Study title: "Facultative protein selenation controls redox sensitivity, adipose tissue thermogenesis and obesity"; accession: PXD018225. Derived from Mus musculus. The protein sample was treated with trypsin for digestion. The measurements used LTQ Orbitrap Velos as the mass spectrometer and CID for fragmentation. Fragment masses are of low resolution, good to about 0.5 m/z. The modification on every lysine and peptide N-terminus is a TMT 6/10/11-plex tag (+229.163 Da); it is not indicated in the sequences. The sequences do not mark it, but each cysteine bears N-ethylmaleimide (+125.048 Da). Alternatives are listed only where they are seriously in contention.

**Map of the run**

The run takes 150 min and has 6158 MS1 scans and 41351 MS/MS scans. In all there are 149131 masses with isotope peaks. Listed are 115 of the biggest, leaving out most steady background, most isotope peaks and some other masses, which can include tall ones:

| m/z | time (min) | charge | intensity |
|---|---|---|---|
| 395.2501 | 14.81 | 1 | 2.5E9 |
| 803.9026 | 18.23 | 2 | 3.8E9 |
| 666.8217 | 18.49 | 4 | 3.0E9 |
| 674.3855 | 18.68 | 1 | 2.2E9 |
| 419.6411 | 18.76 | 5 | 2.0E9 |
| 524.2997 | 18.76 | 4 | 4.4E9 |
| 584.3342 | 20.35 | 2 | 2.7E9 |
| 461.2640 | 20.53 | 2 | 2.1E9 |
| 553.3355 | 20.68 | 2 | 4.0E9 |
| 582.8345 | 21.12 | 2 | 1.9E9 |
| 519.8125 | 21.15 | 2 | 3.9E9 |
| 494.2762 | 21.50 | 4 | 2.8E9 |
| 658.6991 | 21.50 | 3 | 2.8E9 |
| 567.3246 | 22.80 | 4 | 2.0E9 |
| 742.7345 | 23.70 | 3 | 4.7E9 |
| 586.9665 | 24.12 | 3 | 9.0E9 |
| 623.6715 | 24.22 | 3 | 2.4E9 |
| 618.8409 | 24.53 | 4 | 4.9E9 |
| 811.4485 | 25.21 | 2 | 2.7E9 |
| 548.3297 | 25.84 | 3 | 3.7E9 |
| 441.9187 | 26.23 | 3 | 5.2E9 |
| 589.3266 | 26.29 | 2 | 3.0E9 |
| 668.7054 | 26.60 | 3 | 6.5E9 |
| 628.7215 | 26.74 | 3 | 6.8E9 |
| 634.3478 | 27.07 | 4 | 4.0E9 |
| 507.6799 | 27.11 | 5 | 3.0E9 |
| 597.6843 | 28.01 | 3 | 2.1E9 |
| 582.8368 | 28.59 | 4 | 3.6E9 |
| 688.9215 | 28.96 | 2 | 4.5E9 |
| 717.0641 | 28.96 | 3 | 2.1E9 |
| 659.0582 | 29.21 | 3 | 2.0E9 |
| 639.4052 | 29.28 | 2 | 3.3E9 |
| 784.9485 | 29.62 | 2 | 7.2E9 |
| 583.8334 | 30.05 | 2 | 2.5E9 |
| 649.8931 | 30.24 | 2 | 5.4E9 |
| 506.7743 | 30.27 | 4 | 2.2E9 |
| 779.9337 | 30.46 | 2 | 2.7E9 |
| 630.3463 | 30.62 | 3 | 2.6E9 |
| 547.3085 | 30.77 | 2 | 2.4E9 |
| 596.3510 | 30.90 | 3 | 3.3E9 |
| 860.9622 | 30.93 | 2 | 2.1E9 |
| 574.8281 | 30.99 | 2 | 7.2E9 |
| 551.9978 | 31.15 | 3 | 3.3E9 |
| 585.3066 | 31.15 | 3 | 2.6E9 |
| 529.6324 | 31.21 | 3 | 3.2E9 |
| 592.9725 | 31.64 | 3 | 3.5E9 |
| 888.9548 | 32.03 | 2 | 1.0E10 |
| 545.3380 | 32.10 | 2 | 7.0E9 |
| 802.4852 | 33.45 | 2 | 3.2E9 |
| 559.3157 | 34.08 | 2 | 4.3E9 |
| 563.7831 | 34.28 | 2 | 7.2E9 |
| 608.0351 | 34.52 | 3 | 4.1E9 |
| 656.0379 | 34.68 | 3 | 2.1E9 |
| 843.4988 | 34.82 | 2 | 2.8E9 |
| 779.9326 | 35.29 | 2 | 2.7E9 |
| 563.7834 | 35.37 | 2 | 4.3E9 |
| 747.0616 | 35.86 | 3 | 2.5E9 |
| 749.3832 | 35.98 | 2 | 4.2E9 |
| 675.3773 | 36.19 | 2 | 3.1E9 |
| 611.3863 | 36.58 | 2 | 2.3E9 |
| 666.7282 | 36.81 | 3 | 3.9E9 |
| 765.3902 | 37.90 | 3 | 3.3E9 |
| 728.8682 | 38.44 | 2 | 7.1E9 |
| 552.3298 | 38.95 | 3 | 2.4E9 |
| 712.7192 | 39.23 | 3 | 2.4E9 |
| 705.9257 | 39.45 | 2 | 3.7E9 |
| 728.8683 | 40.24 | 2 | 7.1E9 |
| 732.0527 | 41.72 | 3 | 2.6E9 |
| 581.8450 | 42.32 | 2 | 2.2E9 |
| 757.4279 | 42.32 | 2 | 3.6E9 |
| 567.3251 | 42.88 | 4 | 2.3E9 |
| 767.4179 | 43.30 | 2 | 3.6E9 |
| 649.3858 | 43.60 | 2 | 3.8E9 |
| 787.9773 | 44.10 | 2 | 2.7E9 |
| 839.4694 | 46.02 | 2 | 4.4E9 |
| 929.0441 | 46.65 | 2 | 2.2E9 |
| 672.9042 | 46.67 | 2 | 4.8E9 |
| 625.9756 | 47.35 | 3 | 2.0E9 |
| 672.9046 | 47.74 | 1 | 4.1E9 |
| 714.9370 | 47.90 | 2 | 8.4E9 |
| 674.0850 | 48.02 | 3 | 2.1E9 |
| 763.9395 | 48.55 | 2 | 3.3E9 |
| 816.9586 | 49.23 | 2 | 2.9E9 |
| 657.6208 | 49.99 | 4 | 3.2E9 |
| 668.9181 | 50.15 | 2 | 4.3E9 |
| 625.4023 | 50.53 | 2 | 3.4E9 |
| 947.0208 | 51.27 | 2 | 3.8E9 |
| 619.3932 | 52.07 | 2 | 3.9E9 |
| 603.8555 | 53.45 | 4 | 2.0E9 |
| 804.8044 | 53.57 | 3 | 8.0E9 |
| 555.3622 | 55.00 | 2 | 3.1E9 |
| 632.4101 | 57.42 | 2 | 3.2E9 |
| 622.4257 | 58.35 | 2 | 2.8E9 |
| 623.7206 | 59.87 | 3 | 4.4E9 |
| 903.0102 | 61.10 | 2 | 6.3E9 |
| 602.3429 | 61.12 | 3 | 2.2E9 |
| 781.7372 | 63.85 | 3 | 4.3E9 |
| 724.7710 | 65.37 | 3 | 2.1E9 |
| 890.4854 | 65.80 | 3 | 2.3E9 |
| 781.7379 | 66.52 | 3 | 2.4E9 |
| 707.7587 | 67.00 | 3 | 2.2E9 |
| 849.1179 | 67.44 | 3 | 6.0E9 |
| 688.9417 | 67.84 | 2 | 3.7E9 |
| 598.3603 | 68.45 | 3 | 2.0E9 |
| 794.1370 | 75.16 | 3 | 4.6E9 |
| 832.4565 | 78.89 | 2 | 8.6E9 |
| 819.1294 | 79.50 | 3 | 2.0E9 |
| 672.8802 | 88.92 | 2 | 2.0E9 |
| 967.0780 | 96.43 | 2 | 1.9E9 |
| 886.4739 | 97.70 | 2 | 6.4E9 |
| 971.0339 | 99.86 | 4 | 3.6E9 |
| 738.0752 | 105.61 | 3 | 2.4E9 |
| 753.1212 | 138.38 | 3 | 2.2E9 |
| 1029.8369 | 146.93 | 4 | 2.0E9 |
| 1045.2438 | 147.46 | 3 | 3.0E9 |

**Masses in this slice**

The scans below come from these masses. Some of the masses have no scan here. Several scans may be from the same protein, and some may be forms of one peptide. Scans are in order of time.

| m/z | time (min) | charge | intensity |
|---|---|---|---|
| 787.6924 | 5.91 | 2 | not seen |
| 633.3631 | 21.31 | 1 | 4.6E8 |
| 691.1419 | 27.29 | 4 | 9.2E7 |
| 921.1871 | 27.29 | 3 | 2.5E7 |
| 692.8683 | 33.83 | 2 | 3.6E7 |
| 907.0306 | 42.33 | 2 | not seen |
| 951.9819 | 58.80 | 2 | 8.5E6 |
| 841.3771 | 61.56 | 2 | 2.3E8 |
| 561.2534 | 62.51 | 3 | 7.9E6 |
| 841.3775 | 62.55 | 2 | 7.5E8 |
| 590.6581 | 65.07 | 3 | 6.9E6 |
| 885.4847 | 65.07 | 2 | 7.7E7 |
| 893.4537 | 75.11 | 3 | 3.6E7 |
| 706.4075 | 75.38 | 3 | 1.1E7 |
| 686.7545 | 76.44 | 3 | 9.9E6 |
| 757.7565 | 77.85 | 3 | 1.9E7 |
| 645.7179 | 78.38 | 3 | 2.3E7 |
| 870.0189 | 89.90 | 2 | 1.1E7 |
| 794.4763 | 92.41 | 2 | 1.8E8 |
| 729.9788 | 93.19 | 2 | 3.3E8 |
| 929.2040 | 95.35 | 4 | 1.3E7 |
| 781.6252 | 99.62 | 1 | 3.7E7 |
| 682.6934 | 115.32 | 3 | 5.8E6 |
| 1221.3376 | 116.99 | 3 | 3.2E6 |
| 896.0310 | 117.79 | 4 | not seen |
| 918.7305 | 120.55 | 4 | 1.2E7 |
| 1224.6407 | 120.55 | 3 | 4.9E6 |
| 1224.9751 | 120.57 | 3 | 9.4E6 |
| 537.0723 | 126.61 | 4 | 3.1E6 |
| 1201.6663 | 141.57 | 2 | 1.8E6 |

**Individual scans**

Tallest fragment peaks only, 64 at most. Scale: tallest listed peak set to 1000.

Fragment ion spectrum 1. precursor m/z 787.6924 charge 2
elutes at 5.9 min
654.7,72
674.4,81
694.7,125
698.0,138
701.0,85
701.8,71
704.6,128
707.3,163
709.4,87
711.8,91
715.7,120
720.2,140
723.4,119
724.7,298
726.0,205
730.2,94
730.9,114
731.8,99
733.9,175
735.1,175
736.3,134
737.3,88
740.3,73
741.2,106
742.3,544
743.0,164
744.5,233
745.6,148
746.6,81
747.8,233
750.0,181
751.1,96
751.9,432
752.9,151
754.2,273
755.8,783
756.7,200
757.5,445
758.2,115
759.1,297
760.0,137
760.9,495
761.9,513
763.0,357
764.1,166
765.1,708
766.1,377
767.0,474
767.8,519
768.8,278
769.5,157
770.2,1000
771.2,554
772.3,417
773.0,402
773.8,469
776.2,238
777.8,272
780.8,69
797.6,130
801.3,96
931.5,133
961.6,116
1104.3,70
Sequences that fit: not identified

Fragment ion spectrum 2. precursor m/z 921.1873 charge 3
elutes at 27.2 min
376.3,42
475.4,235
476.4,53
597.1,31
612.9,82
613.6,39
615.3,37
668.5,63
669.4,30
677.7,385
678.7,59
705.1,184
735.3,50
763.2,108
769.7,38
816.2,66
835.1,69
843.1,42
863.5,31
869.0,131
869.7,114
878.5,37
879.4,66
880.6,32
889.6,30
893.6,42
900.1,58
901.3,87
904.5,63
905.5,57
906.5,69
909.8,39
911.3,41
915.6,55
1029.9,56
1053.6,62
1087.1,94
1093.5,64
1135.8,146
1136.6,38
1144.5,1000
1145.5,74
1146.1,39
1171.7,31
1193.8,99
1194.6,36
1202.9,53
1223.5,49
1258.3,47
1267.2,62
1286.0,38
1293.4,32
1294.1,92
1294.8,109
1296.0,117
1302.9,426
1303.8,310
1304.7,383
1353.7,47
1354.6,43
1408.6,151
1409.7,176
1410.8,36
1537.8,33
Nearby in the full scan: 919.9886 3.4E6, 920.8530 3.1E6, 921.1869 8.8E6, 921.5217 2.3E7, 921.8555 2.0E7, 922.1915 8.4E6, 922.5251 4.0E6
Sequences that fit:
  SPSRPLPEVTDEYKNDVK	near certain
Source protein: Lupus La protein homolog (Ssb, P32067)
Identified fragments:
1144.5  b16++
677.7  y7++
475.4  y2
705.1  b11++
1408.6  b11
763.2  b16+++
1193.8  b17++
612.9  y6++
835.1  y10++
1093.5  b8
1029.9  b14++
476.4  y2 isotope
376.3  y1
769.7  b12++
1537.8  b12
597.1  b9++

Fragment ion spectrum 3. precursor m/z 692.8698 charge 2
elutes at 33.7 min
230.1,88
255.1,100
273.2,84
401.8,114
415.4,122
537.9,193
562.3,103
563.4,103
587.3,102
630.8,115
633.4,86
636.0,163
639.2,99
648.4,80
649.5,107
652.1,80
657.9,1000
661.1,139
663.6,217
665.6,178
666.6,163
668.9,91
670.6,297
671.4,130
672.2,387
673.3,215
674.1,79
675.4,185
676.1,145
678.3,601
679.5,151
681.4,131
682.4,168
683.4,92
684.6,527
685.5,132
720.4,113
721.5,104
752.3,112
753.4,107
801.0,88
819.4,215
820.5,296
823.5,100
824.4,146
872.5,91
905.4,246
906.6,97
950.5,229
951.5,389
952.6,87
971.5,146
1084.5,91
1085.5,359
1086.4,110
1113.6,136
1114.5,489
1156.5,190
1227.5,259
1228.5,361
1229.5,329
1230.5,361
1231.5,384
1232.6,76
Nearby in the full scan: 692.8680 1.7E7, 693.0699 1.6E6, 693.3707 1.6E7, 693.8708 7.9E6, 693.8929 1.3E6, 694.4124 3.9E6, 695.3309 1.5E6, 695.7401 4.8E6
Sequences that fit:
  ANFASVMYPR	near certain
Source protein: Dermatan-sulfate epimerase (Dse, Q8BLI4)
Identified fragments:
950.5  b7
819.4  b6
1113.6  b8
415.4  b2
720.4  b5
752.3  y6
562.3  b3
823.5  y7
255.1  y2-NH3
1084.5  y9
633.4  b4
273.2  a1
648.4  y5-NH3

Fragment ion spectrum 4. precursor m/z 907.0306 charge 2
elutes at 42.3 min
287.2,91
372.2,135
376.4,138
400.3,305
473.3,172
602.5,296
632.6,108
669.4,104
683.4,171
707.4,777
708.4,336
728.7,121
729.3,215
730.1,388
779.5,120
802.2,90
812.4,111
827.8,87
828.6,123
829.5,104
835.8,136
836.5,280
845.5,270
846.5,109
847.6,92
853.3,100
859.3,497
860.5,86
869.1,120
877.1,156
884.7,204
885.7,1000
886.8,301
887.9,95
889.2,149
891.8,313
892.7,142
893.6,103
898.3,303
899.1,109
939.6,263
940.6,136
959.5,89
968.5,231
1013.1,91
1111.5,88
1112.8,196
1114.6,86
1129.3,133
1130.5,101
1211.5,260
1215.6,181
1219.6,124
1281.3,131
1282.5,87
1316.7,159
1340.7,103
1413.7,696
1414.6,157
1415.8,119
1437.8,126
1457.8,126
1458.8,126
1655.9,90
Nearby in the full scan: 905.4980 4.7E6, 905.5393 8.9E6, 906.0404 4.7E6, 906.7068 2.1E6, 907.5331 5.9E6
Sequences that fit:
  GLPPGTTDQDLIK	near certain
Source protein: RNA-binding motif, single-stranded-interacting protein 3 (Rbms3, Q8BWL5)
Identified fragments:
707.4  y11++
1413.7  y11
400.3  b2
898.3  parent-H2O++
602.5  y3
845.5  y5
1211.5  b10
968.5  b8
1316.7  y10
1414.6  y11 isotope
376.4  y1
372.2  a2
1437.8  b12
1219.6  y9
846.5  y5 isotope
853.3  b7
287.2  b1

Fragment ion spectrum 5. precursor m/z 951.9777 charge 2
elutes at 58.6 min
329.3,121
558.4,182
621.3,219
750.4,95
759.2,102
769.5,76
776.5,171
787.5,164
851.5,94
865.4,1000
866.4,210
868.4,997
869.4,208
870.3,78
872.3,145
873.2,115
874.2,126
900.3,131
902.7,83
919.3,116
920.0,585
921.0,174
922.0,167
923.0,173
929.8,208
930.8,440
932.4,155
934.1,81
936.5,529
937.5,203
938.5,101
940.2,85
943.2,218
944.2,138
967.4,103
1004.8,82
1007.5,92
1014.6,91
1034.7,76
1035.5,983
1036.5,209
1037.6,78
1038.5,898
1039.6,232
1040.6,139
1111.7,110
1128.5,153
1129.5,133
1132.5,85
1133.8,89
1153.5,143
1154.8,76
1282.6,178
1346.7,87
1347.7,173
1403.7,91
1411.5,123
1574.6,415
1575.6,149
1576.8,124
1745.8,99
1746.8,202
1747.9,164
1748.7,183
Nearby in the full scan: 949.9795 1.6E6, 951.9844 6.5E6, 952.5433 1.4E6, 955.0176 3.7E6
Sequences that fit:
  VYEEDAVPGLTPCR	near certain
Source protein: Cytochrome b-c1 complex subunit 1, mitochondrial (Uqcrc1, Q9CZ13)
Identified fragments:
865.4  b5
868.4  y7
1035.5  b7
1038.5  y9
936.5  b6
1574.6  y13
1039.6  y9 isotope
621.3  b3
943.2  parent-H2O++
866.4  b5 isotope
1036.5  b7 isotope
869.4  y7 isotope
937.5  b6 isotope
1282.6  y11
1575.6  y13 isotope
1153.5  y10
1411.5  y12
329.3  b1
967.4  y8
750.4  b4
1007.5  a7
1403.7  b11
1132.5  b8

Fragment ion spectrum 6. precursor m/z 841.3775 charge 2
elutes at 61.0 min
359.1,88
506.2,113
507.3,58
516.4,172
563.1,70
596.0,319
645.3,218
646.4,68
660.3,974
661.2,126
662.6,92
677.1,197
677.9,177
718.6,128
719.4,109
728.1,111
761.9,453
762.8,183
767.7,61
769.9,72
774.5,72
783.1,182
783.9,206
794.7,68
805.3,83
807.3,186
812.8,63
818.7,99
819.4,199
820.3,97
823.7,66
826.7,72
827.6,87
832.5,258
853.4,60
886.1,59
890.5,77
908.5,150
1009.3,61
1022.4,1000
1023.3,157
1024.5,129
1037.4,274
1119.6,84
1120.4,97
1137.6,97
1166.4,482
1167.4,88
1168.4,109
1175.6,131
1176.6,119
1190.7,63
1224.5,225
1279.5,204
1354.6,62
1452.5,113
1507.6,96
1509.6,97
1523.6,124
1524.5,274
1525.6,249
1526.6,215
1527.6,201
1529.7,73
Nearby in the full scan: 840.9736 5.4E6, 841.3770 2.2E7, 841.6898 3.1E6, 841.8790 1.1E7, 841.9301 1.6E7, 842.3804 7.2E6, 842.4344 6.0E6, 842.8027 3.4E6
Sequences that fit:
  CSDFTEEICR	near certain
Source protein: Isocitrate dehydrogenase [NAD] subunit alpha, mitochondrial (Idh3a, Q9D6R2)
Identified fragments:
1022.4  y7
660.3  b3
1166.4  b7
1037.4  b6
832.5  parent-H2O++
1224.5  y9
645.3  y4
1279.5  b8
807.3  b4
516.4  y3
1023.3  y7 isotope
908.5  b5
661.2  b3 isotope
1120.4  y8-NH3
1507.6  b9
1167.4  b7 isotope
890.5  b5-H2O
774.5  y5
646.4  y4 isotope

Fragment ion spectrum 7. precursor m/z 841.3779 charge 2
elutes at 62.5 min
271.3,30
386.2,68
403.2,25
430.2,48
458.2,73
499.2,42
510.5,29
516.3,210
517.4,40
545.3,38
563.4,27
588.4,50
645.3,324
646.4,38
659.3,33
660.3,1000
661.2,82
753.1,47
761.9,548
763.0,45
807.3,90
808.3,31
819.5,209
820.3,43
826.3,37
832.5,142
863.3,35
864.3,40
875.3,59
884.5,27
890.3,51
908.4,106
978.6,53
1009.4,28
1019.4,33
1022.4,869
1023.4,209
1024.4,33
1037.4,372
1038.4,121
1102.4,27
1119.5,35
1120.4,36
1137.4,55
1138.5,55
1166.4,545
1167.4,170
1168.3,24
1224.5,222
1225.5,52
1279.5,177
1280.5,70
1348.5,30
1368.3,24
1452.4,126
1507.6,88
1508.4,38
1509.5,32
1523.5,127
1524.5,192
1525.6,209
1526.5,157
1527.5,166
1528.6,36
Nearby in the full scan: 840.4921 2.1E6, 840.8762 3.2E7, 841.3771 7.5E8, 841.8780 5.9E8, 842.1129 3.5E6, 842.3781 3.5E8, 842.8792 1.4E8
The same precursor as scan 6, but 2 min later. Shared peaks include scan 6's b6, b7, b8, b9, y3, y4, y7 and y9.
Sequences that fit:
  CSDFTEEICR	near certain
Source protein: Isocitrate dehydrogenase [NAD] subunit alpha, mitochondrial (Idh3a, Q9D6R2)
Identified fragments:
660.3  b3
1022.4  y7
1166.4  b7
1037.4  b6
645.3  y4
1224.5  y9
516.3  y3
1023.4  y7 isotope
1279.5  b8
1167.4  b7 isotope
832.5  parent-H2O++
1038.4  b6 isotope
908.4  b5
807.3  b4
1507.6  b9
661.2  b3 isotope
458.2  b1
1280.5  b8 isotope
386.2  y2-NH3
875.3  y6
1137.4  y8
1225.5  y9 isotope
890.3  b5-H2O
430.2  a1
499.2  y3-NH3
517.4  y3 isotope
646.4  y4 isotope
545.3  b2
1508.4  b9 isotope
1120.4  y8-NH3
1119.5  y8-H2O
1019.4  b6-H2O
808.3  b4 isotope
1009.4  a6
403.2  y2

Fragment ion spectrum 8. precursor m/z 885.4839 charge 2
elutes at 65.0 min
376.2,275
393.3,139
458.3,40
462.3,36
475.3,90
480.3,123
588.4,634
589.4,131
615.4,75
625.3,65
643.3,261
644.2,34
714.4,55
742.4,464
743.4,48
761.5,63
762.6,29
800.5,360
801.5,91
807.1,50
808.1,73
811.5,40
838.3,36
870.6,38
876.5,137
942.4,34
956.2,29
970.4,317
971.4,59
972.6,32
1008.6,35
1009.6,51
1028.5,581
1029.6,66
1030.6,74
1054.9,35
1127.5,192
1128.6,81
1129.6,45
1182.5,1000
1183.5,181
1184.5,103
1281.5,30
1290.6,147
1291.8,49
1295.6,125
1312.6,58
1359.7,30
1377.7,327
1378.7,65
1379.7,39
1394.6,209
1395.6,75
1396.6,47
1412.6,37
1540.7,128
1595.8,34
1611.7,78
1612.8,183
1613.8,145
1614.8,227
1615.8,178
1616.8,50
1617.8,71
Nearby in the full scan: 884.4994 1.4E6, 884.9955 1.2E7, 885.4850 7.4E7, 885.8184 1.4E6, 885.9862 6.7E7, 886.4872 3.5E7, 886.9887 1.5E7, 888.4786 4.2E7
Sequences that fit:
  YSYVCPDLVK	near certain
Source protein: Actin-related protein 3 (Actr3, Q99JY9)
Identified fragments:
1182.5  b7
588.4  y3
1028.5  y6
742.4  b4
800.5  y5
1377.7  y9
970.4  b5
376.2  y1
643.3  b3
1394.6  b9
1127.5  y7
1183.5  b7 isotope
1290.6  y8
393.3  b1
876.5  parent-H2O++
589.4  y3 isotope
1295.6  b8
480.3  b2
801.5  y5 isotope
475.3  y2
1128.6  y7 isotope
615.4  a3
1395.6  b9 isotope
1029.6  y6 isotope
1378.7  y9 isotope
625.3  b3-H2O
971.4  b5 isotope
714.4  a4
1291.8  y8 isotope
743.4  b4 isotope
458.3  y2-NH3
462.3  b2-H2O
942.4  a5
644.2  b3 isotope
1359.7  y9-H2O

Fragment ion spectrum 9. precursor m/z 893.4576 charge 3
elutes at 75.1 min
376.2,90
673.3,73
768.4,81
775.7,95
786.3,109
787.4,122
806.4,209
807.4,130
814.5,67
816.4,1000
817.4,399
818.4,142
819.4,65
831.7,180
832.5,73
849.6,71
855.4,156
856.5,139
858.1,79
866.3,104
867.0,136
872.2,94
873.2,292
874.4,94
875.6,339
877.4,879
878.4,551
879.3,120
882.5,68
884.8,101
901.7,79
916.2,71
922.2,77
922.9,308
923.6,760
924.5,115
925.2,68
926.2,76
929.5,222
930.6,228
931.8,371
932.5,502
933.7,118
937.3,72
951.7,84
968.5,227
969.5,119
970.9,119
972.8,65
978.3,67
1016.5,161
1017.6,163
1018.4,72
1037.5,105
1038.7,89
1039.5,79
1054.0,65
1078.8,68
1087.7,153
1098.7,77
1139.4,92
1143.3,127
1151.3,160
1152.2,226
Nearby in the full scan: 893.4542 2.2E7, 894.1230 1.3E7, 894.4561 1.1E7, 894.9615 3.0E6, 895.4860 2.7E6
Sequences that fit:
  GGDYALAPGSQTSDLSLPDCK	very likely
Source protein: H-2 class I histocompatibility antigen, K-B alpha chain (H2-K1, P01901)
Identified fragments:
816.4  y4
877.4  b7
878.4  b7 isotope
932.5  b17++
817.4  y4 isotope
875.6  b16++
922.9  b17-H2O++
1152.2  b20++
929.5  y5
806.4  b6
1016.5  y6
807.4  b6 isotope
376.2  y1
901.7  y14++

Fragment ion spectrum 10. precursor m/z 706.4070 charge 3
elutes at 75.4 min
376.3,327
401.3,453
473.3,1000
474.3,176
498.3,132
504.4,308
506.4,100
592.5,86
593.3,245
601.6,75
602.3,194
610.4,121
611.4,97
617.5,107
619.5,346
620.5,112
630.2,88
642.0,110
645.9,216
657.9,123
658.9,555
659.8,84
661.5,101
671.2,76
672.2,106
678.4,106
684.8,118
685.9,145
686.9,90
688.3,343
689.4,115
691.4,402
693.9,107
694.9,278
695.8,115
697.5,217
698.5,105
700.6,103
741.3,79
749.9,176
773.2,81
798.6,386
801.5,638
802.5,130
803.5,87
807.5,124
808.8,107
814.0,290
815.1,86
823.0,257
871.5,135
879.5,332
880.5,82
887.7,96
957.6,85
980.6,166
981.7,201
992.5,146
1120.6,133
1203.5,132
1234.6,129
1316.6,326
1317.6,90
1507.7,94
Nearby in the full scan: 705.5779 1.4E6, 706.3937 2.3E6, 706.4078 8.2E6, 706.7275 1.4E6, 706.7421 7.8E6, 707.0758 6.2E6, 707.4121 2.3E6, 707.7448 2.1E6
Sequences that fit:
  IYLPYLQNWSHPK	near certain
Source protein: Ubiquitin-conjugating enzyme E2 variant 3 (Uevld, Q3U1V6)
Identified fragments:
473.3  y2
619.5  b3
879.5  b5
376.3  y1
814.0  b11-H2O++
823.0  b11++
593.3  y3-NH3
697.5  y4
749.9  y10++
474.3  y2 isotope
992.5  b6
871.5  b12++
1120.6  b7
1234.6  b8
610.4  y3
620.5  b3 isotope
700.6  parent-H2O+++
506.4  b2
1507.7  b10
592.5  y12+++ or y3-H2O
880.5  b5 isotope
601.6  b3-H2O

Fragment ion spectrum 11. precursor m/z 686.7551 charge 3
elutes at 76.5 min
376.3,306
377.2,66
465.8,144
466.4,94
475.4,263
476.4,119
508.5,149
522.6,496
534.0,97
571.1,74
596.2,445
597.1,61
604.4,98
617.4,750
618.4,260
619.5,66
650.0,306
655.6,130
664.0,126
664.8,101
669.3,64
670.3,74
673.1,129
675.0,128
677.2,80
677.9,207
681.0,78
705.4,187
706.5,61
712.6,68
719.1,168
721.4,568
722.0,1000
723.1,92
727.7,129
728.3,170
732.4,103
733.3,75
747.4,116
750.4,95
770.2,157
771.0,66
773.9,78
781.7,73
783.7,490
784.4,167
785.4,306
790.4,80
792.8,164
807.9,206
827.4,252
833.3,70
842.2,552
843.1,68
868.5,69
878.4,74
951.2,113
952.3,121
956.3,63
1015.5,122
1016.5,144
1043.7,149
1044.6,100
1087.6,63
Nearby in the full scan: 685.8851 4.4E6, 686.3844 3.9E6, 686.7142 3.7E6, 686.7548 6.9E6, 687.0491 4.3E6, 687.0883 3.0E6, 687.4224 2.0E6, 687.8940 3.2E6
Sequences that fit:
  VKIMLPWDPSGK	near certain
Source protein: Small ribosomal subunit protein uS3 (Rps3, P62908)
Identified fragments:
617.4  y4
721.4  b8++
842.2  b11++
522.6  b5++
376.3  y1
618.4  y4 isotope
770.2  b9++
1043.7  b5
508.5  y7++
465.8  b4++
664.0  b7++
1015.5  y7
732.4  y5
1044.6  b5 isotope
681.0  parent-H2O+++
571.1  b6++
712.6  b8-H2O++
377.2  y1 isotope

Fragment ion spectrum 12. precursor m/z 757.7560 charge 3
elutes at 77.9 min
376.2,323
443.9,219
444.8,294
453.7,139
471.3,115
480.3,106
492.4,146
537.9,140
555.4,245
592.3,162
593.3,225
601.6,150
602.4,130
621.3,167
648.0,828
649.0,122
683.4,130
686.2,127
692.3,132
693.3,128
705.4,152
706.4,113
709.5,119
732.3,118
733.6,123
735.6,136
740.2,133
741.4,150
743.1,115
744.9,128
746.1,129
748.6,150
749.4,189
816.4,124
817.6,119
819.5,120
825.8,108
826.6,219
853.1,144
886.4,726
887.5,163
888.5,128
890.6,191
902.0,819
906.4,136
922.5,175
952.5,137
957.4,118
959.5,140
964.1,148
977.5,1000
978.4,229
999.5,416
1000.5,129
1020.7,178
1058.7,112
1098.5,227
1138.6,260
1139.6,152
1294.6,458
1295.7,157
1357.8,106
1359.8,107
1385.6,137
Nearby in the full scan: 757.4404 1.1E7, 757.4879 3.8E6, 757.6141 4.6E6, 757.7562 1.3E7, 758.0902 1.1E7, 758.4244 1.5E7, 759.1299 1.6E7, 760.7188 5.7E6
Sequences that fit:
  TFNLNSAPVVLHQEFLGR	near certain
Source protein: All trans-polyprenyl-diphosphate synthase PDSS2 (Pdss2, Q33DR3)
Identified fragments:
977.5  b7
648.0  y11++
886.4  y7
1294.6  y11
999.5  y8
978.4  b7 isotope
1098.5  y9
443.9  y7++
890.6  b14++
749.4  y6
1020.7  b16++
621.3  y5
887.5  y7 isotope
592.3  b3
1295.7  y11 isotope
705.4  b4
964.1  b15++
492.4  y4
959.5  b7-H2O
906.4  b6
683.4  y12++
1000.5  y8 isotope
819.5  b5
732.3  y6-NH3

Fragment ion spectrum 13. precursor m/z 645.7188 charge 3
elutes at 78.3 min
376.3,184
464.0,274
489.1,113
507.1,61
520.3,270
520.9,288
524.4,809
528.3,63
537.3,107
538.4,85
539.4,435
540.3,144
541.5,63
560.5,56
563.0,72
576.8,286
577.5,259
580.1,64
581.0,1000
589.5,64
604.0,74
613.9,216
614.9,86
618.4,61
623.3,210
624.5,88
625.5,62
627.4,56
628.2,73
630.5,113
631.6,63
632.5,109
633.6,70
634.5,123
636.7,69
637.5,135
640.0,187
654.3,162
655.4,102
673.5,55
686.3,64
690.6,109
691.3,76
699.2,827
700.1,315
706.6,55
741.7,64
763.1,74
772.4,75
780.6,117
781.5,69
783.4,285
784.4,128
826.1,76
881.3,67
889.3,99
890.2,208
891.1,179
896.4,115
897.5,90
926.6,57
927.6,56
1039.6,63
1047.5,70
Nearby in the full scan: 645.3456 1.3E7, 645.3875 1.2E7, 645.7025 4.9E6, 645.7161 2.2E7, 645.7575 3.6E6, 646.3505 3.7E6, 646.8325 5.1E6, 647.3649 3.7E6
Sequences that fit:
  LREAVQLLEDYK	near certain
Source protein: Sideroflexin-5 (Sfxn5, Q925N0)
Identified fragments:
699.2  b10++
539.4  y2
576.8  b8++
783.4  y4
464.0  b6++
520.3  b7++
640.0  parent-H2O+++
376.3  y1
654.3  y3
540.3  y2 isotope
784.4  y4 isotope
780.6  b11++
896.4  y5
632.5  b9-H2O++
1039.6  b7
926.6  b6

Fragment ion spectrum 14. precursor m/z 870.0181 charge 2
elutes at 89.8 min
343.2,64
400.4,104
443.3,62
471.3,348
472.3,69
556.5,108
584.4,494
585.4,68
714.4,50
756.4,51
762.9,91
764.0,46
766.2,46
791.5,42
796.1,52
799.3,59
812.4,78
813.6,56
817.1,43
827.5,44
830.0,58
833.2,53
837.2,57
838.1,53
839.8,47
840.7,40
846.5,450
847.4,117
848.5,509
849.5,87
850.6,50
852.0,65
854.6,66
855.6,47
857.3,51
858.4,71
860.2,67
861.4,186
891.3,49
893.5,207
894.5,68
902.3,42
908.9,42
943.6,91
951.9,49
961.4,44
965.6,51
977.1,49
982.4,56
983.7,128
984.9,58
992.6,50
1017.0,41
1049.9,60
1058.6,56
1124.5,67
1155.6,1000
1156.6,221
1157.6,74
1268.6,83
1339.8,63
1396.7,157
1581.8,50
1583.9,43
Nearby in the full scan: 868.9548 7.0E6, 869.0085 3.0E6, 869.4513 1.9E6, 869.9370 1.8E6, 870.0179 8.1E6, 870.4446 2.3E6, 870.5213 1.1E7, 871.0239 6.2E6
Sequences that fit:
  LGALPPDISTLGSLR	near certain
Source protein: Leucine-rich repeat and calponin homology domain-containing protein 4 (Lrch4, Q921G6)
Identified fragments:
1155.6  y11
584.4  b4
846.5  y8
471.3  b3
1156.6  y11 isotope
893.5  b7
1396.7  y14
847.4  y8 isotope
556.5  a4
400.4  b2
943.6  y9-H2O
1268.6  y12
472.3  b3 isotope
894.5  b7 isotope
585.4  b4 isotope
343.2  b1
1339.8  y13
443.3  a3
1058.6  y10
961.4  y9

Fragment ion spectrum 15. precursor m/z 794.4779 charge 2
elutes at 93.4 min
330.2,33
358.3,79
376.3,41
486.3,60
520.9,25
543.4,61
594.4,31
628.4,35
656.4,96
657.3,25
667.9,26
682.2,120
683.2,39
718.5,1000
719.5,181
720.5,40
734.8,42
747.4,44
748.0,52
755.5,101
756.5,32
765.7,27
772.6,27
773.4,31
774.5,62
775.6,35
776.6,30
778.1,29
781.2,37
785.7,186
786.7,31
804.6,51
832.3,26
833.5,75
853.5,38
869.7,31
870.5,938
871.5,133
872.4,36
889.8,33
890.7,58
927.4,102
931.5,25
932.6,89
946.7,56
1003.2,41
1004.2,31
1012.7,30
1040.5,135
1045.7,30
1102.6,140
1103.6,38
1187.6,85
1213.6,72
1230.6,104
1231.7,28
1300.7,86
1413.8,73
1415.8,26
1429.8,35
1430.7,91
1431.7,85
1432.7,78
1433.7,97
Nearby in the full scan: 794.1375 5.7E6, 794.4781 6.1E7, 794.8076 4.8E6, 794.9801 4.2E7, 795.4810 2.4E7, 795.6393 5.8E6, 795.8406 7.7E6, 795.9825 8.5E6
Sequences that fit:
  QQGLVDGLFLLR	near certain
Source protein: Growth factor receptor-bound protein 10 (Grb10, Q60760)
Identified fragments:
718.5  y6
870.5  b6
785.7  parent-H2O++
719.5  y6 isotope
1102.6  y10
1040.5  b8
871.5  b6 isotope
1230.6  y11
927.4  b7
755.5  b5
656.4  b4
932.6  y8
1300.7  b10
1187.6  b9
358.3  b1
833.5  y7
1413.8  b11
1213.6  y11-NH3
486.3  b2
1103.6  y10 isotope
853.5  b6-NH3
628.4  a4
330.2  a1
756.5  b5 isotope
1045.7  y9
1231.7  y11 isotope
657.3  b4 isotope

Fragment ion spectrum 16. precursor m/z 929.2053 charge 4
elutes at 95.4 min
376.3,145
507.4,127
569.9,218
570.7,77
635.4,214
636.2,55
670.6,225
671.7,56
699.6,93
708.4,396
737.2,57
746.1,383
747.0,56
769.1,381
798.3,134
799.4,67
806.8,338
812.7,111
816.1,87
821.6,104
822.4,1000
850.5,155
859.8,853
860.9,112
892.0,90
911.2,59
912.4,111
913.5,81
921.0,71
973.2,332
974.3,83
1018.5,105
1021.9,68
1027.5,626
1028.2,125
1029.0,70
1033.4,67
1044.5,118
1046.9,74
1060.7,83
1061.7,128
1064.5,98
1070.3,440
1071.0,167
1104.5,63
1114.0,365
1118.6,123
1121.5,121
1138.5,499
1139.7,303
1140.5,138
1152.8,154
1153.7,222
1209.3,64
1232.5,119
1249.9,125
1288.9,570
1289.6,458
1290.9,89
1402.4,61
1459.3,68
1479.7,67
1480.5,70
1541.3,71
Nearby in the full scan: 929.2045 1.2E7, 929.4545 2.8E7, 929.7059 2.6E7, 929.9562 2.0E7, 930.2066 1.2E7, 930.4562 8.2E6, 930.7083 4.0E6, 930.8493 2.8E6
Sequences that fit:
  NARPEDLMNMQHCNLLCLPENYQMK	near certain
Source protein: N-alpha-acetyltransferase 10 (Naa10, Q9QY36)
Identified fragments:
859.8  b18+++
1027.5  b22+++
1288.9  b18++
1138.5  y7
1070.3  b23+++
708.4  b15+++
746.1  b16+++
973.2  y20+++ or b21+++
1139.7  y7 isotope
670.6  b14+++
569.9  y7++ or b8-H2O++
635.4  y3
376.3  y1
798.3  y4
1061.7  b15++
507.4  y2
1121.5  y7-NH3
1232.5  b17++
912.4  y5 or b6
892.0  b19+++
1480.5  y9 isotope
799.4  y4 isotope
1479.7  y9

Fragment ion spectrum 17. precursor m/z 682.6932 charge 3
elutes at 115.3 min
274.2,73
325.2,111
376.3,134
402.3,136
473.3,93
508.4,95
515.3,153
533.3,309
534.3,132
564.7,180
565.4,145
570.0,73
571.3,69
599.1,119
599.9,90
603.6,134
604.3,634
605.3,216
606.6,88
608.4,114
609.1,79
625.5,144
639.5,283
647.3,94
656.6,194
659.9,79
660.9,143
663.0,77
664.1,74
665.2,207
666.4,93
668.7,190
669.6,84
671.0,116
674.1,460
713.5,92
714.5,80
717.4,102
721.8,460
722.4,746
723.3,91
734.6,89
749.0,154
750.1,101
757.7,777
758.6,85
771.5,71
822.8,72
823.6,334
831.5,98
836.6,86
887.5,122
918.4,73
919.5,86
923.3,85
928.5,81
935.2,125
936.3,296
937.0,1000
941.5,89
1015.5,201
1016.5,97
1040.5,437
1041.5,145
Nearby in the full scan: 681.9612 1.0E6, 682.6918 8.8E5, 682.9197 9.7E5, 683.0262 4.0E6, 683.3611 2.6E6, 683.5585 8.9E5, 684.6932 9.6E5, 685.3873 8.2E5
Sequences that fit:
  CLLSDELSNIAMQVR	very likely
Source protein: All trans-polyprenyl-diphosphate synthase PDSS2 (Pdss2, Q33DR3)
Identified fragments:
757.7  b11++
604.3  y5
721.8  b10++
533.3  y4
605.3  y5 isotope
1015.5  b6
515.3  y4-H2O
402.3  y3
534.3  y4 isotope
608.4  b8++
717.4  y6
831.5  y7
1016.5  b6 isotope
274.2  y2
918.4  y8
822.8  b12++
771.5  b4
571.3  b2

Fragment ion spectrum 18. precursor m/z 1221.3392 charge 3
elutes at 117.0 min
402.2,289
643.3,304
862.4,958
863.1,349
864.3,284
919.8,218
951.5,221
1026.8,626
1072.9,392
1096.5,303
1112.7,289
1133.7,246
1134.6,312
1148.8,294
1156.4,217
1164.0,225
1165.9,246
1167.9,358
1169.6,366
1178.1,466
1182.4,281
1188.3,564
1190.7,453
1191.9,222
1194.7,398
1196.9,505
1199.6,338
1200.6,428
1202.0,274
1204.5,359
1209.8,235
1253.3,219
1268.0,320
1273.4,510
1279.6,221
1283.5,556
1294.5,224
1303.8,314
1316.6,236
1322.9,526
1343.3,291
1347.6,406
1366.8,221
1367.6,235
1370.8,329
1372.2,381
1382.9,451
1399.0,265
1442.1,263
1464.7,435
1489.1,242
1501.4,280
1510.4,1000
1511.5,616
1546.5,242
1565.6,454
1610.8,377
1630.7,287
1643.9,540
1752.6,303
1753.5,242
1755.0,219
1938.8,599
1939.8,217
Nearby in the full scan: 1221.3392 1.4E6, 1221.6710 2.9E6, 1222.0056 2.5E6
Sequences that fit:
  GDIQPQLDSALQDVNDKYLLLEETEK	near certain
Source protein: Protein MTSS 1 (Mtss1, Q8R1S4)
Identified fragments:
1510.4  y22++
1026.8  y13++
1938.8  b16
1283.5  y18++
1643.9  b25++
1464.7  b22++
1610.8  b13
1204.5  y16++
643.3  b4
1096.5  b8
1148.8  b17++
1343.3  b20++
402.2  b2
1630.7  y24++
1501.4  y22-H2O++
1367.6  b11
1366.8  y9
1939.8  b16 isotope

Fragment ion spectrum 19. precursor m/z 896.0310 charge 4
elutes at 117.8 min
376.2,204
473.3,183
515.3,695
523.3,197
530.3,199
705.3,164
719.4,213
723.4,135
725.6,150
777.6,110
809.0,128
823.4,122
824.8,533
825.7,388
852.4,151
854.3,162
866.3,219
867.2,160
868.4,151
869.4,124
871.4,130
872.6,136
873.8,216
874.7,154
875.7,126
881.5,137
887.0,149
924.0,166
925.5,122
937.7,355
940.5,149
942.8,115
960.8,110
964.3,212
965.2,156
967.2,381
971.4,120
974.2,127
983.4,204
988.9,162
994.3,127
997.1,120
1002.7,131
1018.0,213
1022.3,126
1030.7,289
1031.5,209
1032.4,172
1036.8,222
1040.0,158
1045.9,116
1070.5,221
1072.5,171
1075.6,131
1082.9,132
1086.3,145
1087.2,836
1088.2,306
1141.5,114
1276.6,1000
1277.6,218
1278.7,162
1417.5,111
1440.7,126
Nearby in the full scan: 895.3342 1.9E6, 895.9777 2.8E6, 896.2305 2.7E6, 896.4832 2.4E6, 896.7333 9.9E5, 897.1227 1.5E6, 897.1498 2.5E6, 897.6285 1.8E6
Sequences that fit: not identified

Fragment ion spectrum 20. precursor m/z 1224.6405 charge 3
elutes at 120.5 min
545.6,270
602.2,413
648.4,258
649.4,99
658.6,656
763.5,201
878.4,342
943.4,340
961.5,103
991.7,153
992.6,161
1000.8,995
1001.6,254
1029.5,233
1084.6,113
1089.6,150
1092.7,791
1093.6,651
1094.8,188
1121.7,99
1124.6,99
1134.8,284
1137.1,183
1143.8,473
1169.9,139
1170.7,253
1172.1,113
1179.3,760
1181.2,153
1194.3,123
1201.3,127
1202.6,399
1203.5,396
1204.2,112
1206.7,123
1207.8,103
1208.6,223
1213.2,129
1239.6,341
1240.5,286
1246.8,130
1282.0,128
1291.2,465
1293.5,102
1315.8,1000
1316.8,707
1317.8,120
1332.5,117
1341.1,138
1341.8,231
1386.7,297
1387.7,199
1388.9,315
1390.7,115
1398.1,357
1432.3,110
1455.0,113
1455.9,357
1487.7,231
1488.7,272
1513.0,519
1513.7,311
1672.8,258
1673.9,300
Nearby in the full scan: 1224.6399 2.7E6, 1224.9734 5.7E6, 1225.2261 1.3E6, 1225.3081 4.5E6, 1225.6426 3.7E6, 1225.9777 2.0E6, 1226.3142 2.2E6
Sequences that fit:
  IKNFQILPCEDDGQTFFTLDDGNTK	near certain
Source protein: Growth factor receptor-bound protein 10 (Grb10, Q60760)
Identified fragments:
1315.8  b7
1000.8  b12++
1092.7  y8 or b14++
1179.3  y18++
1316.8  b7 isotope
658.6  b7++
1513.0  b21++
1143.8  b15++
1291.2  b17++
602.2  b6++
1202.6  b6
1398.1  b19++
878.4  y6
1239.6  y9
1388.9  b19-H2O++
1673.9  y13 isotope
1386.7  y10
1240.5  y9 isotope
1134.8  b15-H2O++
545.6  b5++
648.4  y4
1672.8  y13
1029.5  b13++
1487.7  y11
763.5  y5
1387.7  y10 isotope
1089.6  b5
1341.1  b18++
961.5  b4
649.4  y4 isotope

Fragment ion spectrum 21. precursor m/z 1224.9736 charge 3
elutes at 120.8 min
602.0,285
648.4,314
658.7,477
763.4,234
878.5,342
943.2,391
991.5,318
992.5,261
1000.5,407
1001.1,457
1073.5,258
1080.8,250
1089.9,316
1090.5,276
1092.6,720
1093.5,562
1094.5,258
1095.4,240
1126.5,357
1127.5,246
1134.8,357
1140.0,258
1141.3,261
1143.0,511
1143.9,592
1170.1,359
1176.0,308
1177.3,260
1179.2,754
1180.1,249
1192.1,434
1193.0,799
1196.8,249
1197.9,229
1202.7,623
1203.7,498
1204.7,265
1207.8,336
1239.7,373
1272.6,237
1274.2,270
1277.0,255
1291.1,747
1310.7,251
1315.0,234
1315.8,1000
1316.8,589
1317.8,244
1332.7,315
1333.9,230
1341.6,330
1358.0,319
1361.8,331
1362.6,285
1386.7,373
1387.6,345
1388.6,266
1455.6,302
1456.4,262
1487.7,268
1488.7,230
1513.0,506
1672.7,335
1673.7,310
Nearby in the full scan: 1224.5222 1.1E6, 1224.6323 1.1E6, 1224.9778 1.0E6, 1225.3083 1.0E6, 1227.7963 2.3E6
Sequences that fit:
  IKNFQILPCEDDGQTFFTLDDGNTK with an M+1 precursor	toss-up
  IKN(+0.98)FQILPCEDDGQTFFTLDDGNTK	long shot
  IKNFQ(+0.98)ILPCEDDGQTFFTLDDGNTK	long shot
  IKNFQILPCEDDGQ(+0.98)TFFTLDDGNTK	long shot
Source protein: Growth factor receptor-bound protein 10 (Grb10, Q60760)
Identified fragments (best match):
1315.8  b7
1179.2  y18++
1291.1  b17++
1092.6  y8
1202.7  b6
1143.9  b15++
1316.8  b7 isotope
1093.5  y8 isotope
1513.0  b21++
1203.7  b6 isotope
658.7  b7++
1000.5  b12++
1386.7  y10
1239.7  y9
1387.6  y10 isotope
878.5  y6
1672.7  y13
1341.6  b18++
991.5  y7
648.4  y4
1673.7  y13 isotope
1455.6  b20++
602.0  b6++
1487.7  y11
763.4  y5
1488.7  y11 isotope

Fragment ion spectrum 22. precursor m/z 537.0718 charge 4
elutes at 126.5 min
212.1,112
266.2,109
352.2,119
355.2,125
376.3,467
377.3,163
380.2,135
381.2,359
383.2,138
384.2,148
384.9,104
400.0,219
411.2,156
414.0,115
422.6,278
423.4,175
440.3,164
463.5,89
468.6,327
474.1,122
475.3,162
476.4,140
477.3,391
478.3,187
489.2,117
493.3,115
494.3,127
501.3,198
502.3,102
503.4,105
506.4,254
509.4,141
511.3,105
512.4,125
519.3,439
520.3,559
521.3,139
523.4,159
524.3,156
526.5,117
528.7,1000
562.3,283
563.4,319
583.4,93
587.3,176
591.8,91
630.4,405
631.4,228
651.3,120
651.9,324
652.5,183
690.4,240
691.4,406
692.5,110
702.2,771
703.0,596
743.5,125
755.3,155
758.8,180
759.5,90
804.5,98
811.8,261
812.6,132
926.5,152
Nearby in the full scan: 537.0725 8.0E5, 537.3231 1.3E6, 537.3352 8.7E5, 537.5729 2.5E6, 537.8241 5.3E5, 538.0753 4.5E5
Sequences that fit:
  SLAEITELIHTALLVHR	very likely
Source protein: All trans-polyprenyl-diphosphate synthase PDSS2 (Pdss2, Q33DR3)
Identified fragments:
702.2  y12++
630.4  b4
468.6  y12+++
651.9  y11++
811.8  b13++
690.4  y6-H2O
501.3  b3
758.8  y13++
411.2  y3
755.3  b12++
743.5  b5
474.1  y8++

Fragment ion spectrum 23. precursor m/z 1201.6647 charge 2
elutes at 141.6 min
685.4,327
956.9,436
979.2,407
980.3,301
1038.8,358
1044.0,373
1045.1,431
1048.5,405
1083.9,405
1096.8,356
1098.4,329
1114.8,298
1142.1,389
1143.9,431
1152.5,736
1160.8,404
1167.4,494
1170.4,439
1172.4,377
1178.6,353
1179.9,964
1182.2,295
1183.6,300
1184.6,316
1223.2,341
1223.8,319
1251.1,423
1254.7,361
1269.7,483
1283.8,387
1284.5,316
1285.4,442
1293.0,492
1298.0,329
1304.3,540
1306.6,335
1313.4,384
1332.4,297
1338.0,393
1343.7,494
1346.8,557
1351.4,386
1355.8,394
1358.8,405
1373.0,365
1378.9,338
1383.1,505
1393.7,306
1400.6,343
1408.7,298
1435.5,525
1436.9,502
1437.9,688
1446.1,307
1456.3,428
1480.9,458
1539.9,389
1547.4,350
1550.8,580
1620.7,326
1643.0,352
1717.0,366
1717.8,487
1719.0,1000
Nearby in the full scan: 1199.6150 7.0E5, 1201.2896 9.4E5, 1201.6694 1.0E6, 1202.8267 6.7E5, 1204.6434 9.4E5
Sequences that fit:
  CLNPALGNLTALTYLNLSR with an M+1 precursor	toss-up
  CLNPALGNLTALTYLN(+0.98)LSR	long shot
Source protein: Leucine-rich repeat and calponin homology domain-containing protein 4 (Lrch4, Q921G6), if the peptide is right
Identified fragments (best match):
1435.5  y13
979.2  y8
1351.4  b10
980.3  y8 isotope

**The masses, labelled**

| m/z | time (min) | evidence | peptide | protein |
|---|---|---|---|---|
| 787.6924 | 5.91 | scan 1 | no label | - |
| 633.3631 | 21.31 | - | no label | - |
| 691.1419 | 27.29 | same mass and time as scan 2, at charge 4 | SPSRPLPEVTDEYKNDVK | Ssb |
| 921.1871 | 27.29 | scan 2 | SPSRPLPEVTDEYKNDVK | Ssb |
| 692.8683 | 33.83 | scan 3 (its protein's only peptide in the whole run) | ANFASVMYPR | Dse (rests on one peptide) |
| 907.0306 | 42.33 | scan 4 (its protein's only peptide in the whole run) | GLPPGTTDQDLIK | Rbms3 (rests on one peptide) |
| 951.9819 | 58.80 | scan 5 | VYEEDAVPGLTPCR | Uqcrc1 |
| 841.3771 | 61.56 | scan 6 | CSDFTEEICR | Idh3a |
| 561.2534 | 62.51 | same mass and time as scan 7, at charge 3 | CSDFTEEICR | Idh3a |
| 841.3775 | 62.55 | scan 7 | CSDFTEEICR | Idh3a |
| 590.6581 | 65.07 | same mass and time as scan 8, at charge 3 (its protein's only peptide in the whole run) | YSYVCPDLVK | Actr3 (rests on one peptide) |
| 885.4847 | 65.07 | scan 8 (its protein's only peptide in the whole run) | YSYVCPDLVK | Actr3 (rests on one peptide) |
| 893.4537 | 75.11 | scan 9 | GGDYALAPGSQTSDLSLPDCK | H2-K1 |
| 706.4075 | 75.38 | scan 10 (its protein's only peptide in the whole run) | IYLPYLQNWSHPK | Uevld (rests on one peptide) |
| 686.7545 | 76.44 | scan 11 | VKIMLPWDPSGK | Rps3 |
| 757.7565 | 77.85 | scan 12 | TFNLNSAPVVLHQEFLGR | Pdss2 |
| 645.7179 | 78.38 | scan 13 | LREAVQLLEDYK | Sfxn5 |
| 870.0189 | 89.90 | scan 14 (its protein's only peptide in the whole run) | LGALPPDISTLGSLR | Lrch4 (rests on one peptide) |
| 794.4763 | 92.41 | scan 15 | QQGLVDGLFLLR | Grb10 |
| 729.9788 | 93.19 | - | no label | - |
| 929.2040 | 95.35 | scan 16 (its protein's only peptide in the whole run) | NARPEDLMNMQHCNLLCLPENYQMK | Naa10 (rests on one peptide) |
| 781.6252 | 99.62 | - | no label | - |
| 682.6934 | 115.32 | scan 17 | CLLSDELSNIAMQVR | Pdss2 |
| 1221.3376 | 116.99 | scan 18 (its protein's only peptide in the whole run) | GDIQPQLDSALQDVNDKYLLLEETEK | Mtss1 (rests on one peptide) |
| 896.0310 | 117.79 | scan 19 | no label | - |
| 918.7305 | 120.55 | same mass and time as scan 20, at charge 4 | IKNFQILPCEDDGQTFFTLDDGNTK | Grb10 |
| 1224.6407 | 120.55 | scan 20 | IKNFQILPCEDDGQTFFTLDDGNTK | Grb10 |
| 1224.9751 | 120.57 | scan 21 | IKNFQILPCEDDGQTFFTLDDGNTK with an M+1 precursor (uncertain) | Grb10 |
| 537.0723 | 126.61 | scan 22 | SLAEITELIHTALLVHR | Pdss2 |
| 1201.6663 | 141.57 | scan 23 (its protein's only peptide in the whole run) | CLNPALGNLTALTYLNLSR with an M+1 precursor (only a guess) | Lrch4, if the peptide is right (rests on one peptide) |

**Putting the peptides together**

- Scans 12, 17 and 22: 3 peptides of All trans-polyprenyl-diphosphate synthase PDSS2 (Pdss2, Q33DR3). These scans cover residues 72-86, 148-164 and 312-329 of its 401 residues.
- Scans 15, 20 and 21: 2 peptides of Growth factor receptor-bound protein 10 (Grb10, Q60760). These scans cover residues 536-547 and 566-590 of its 621 residues.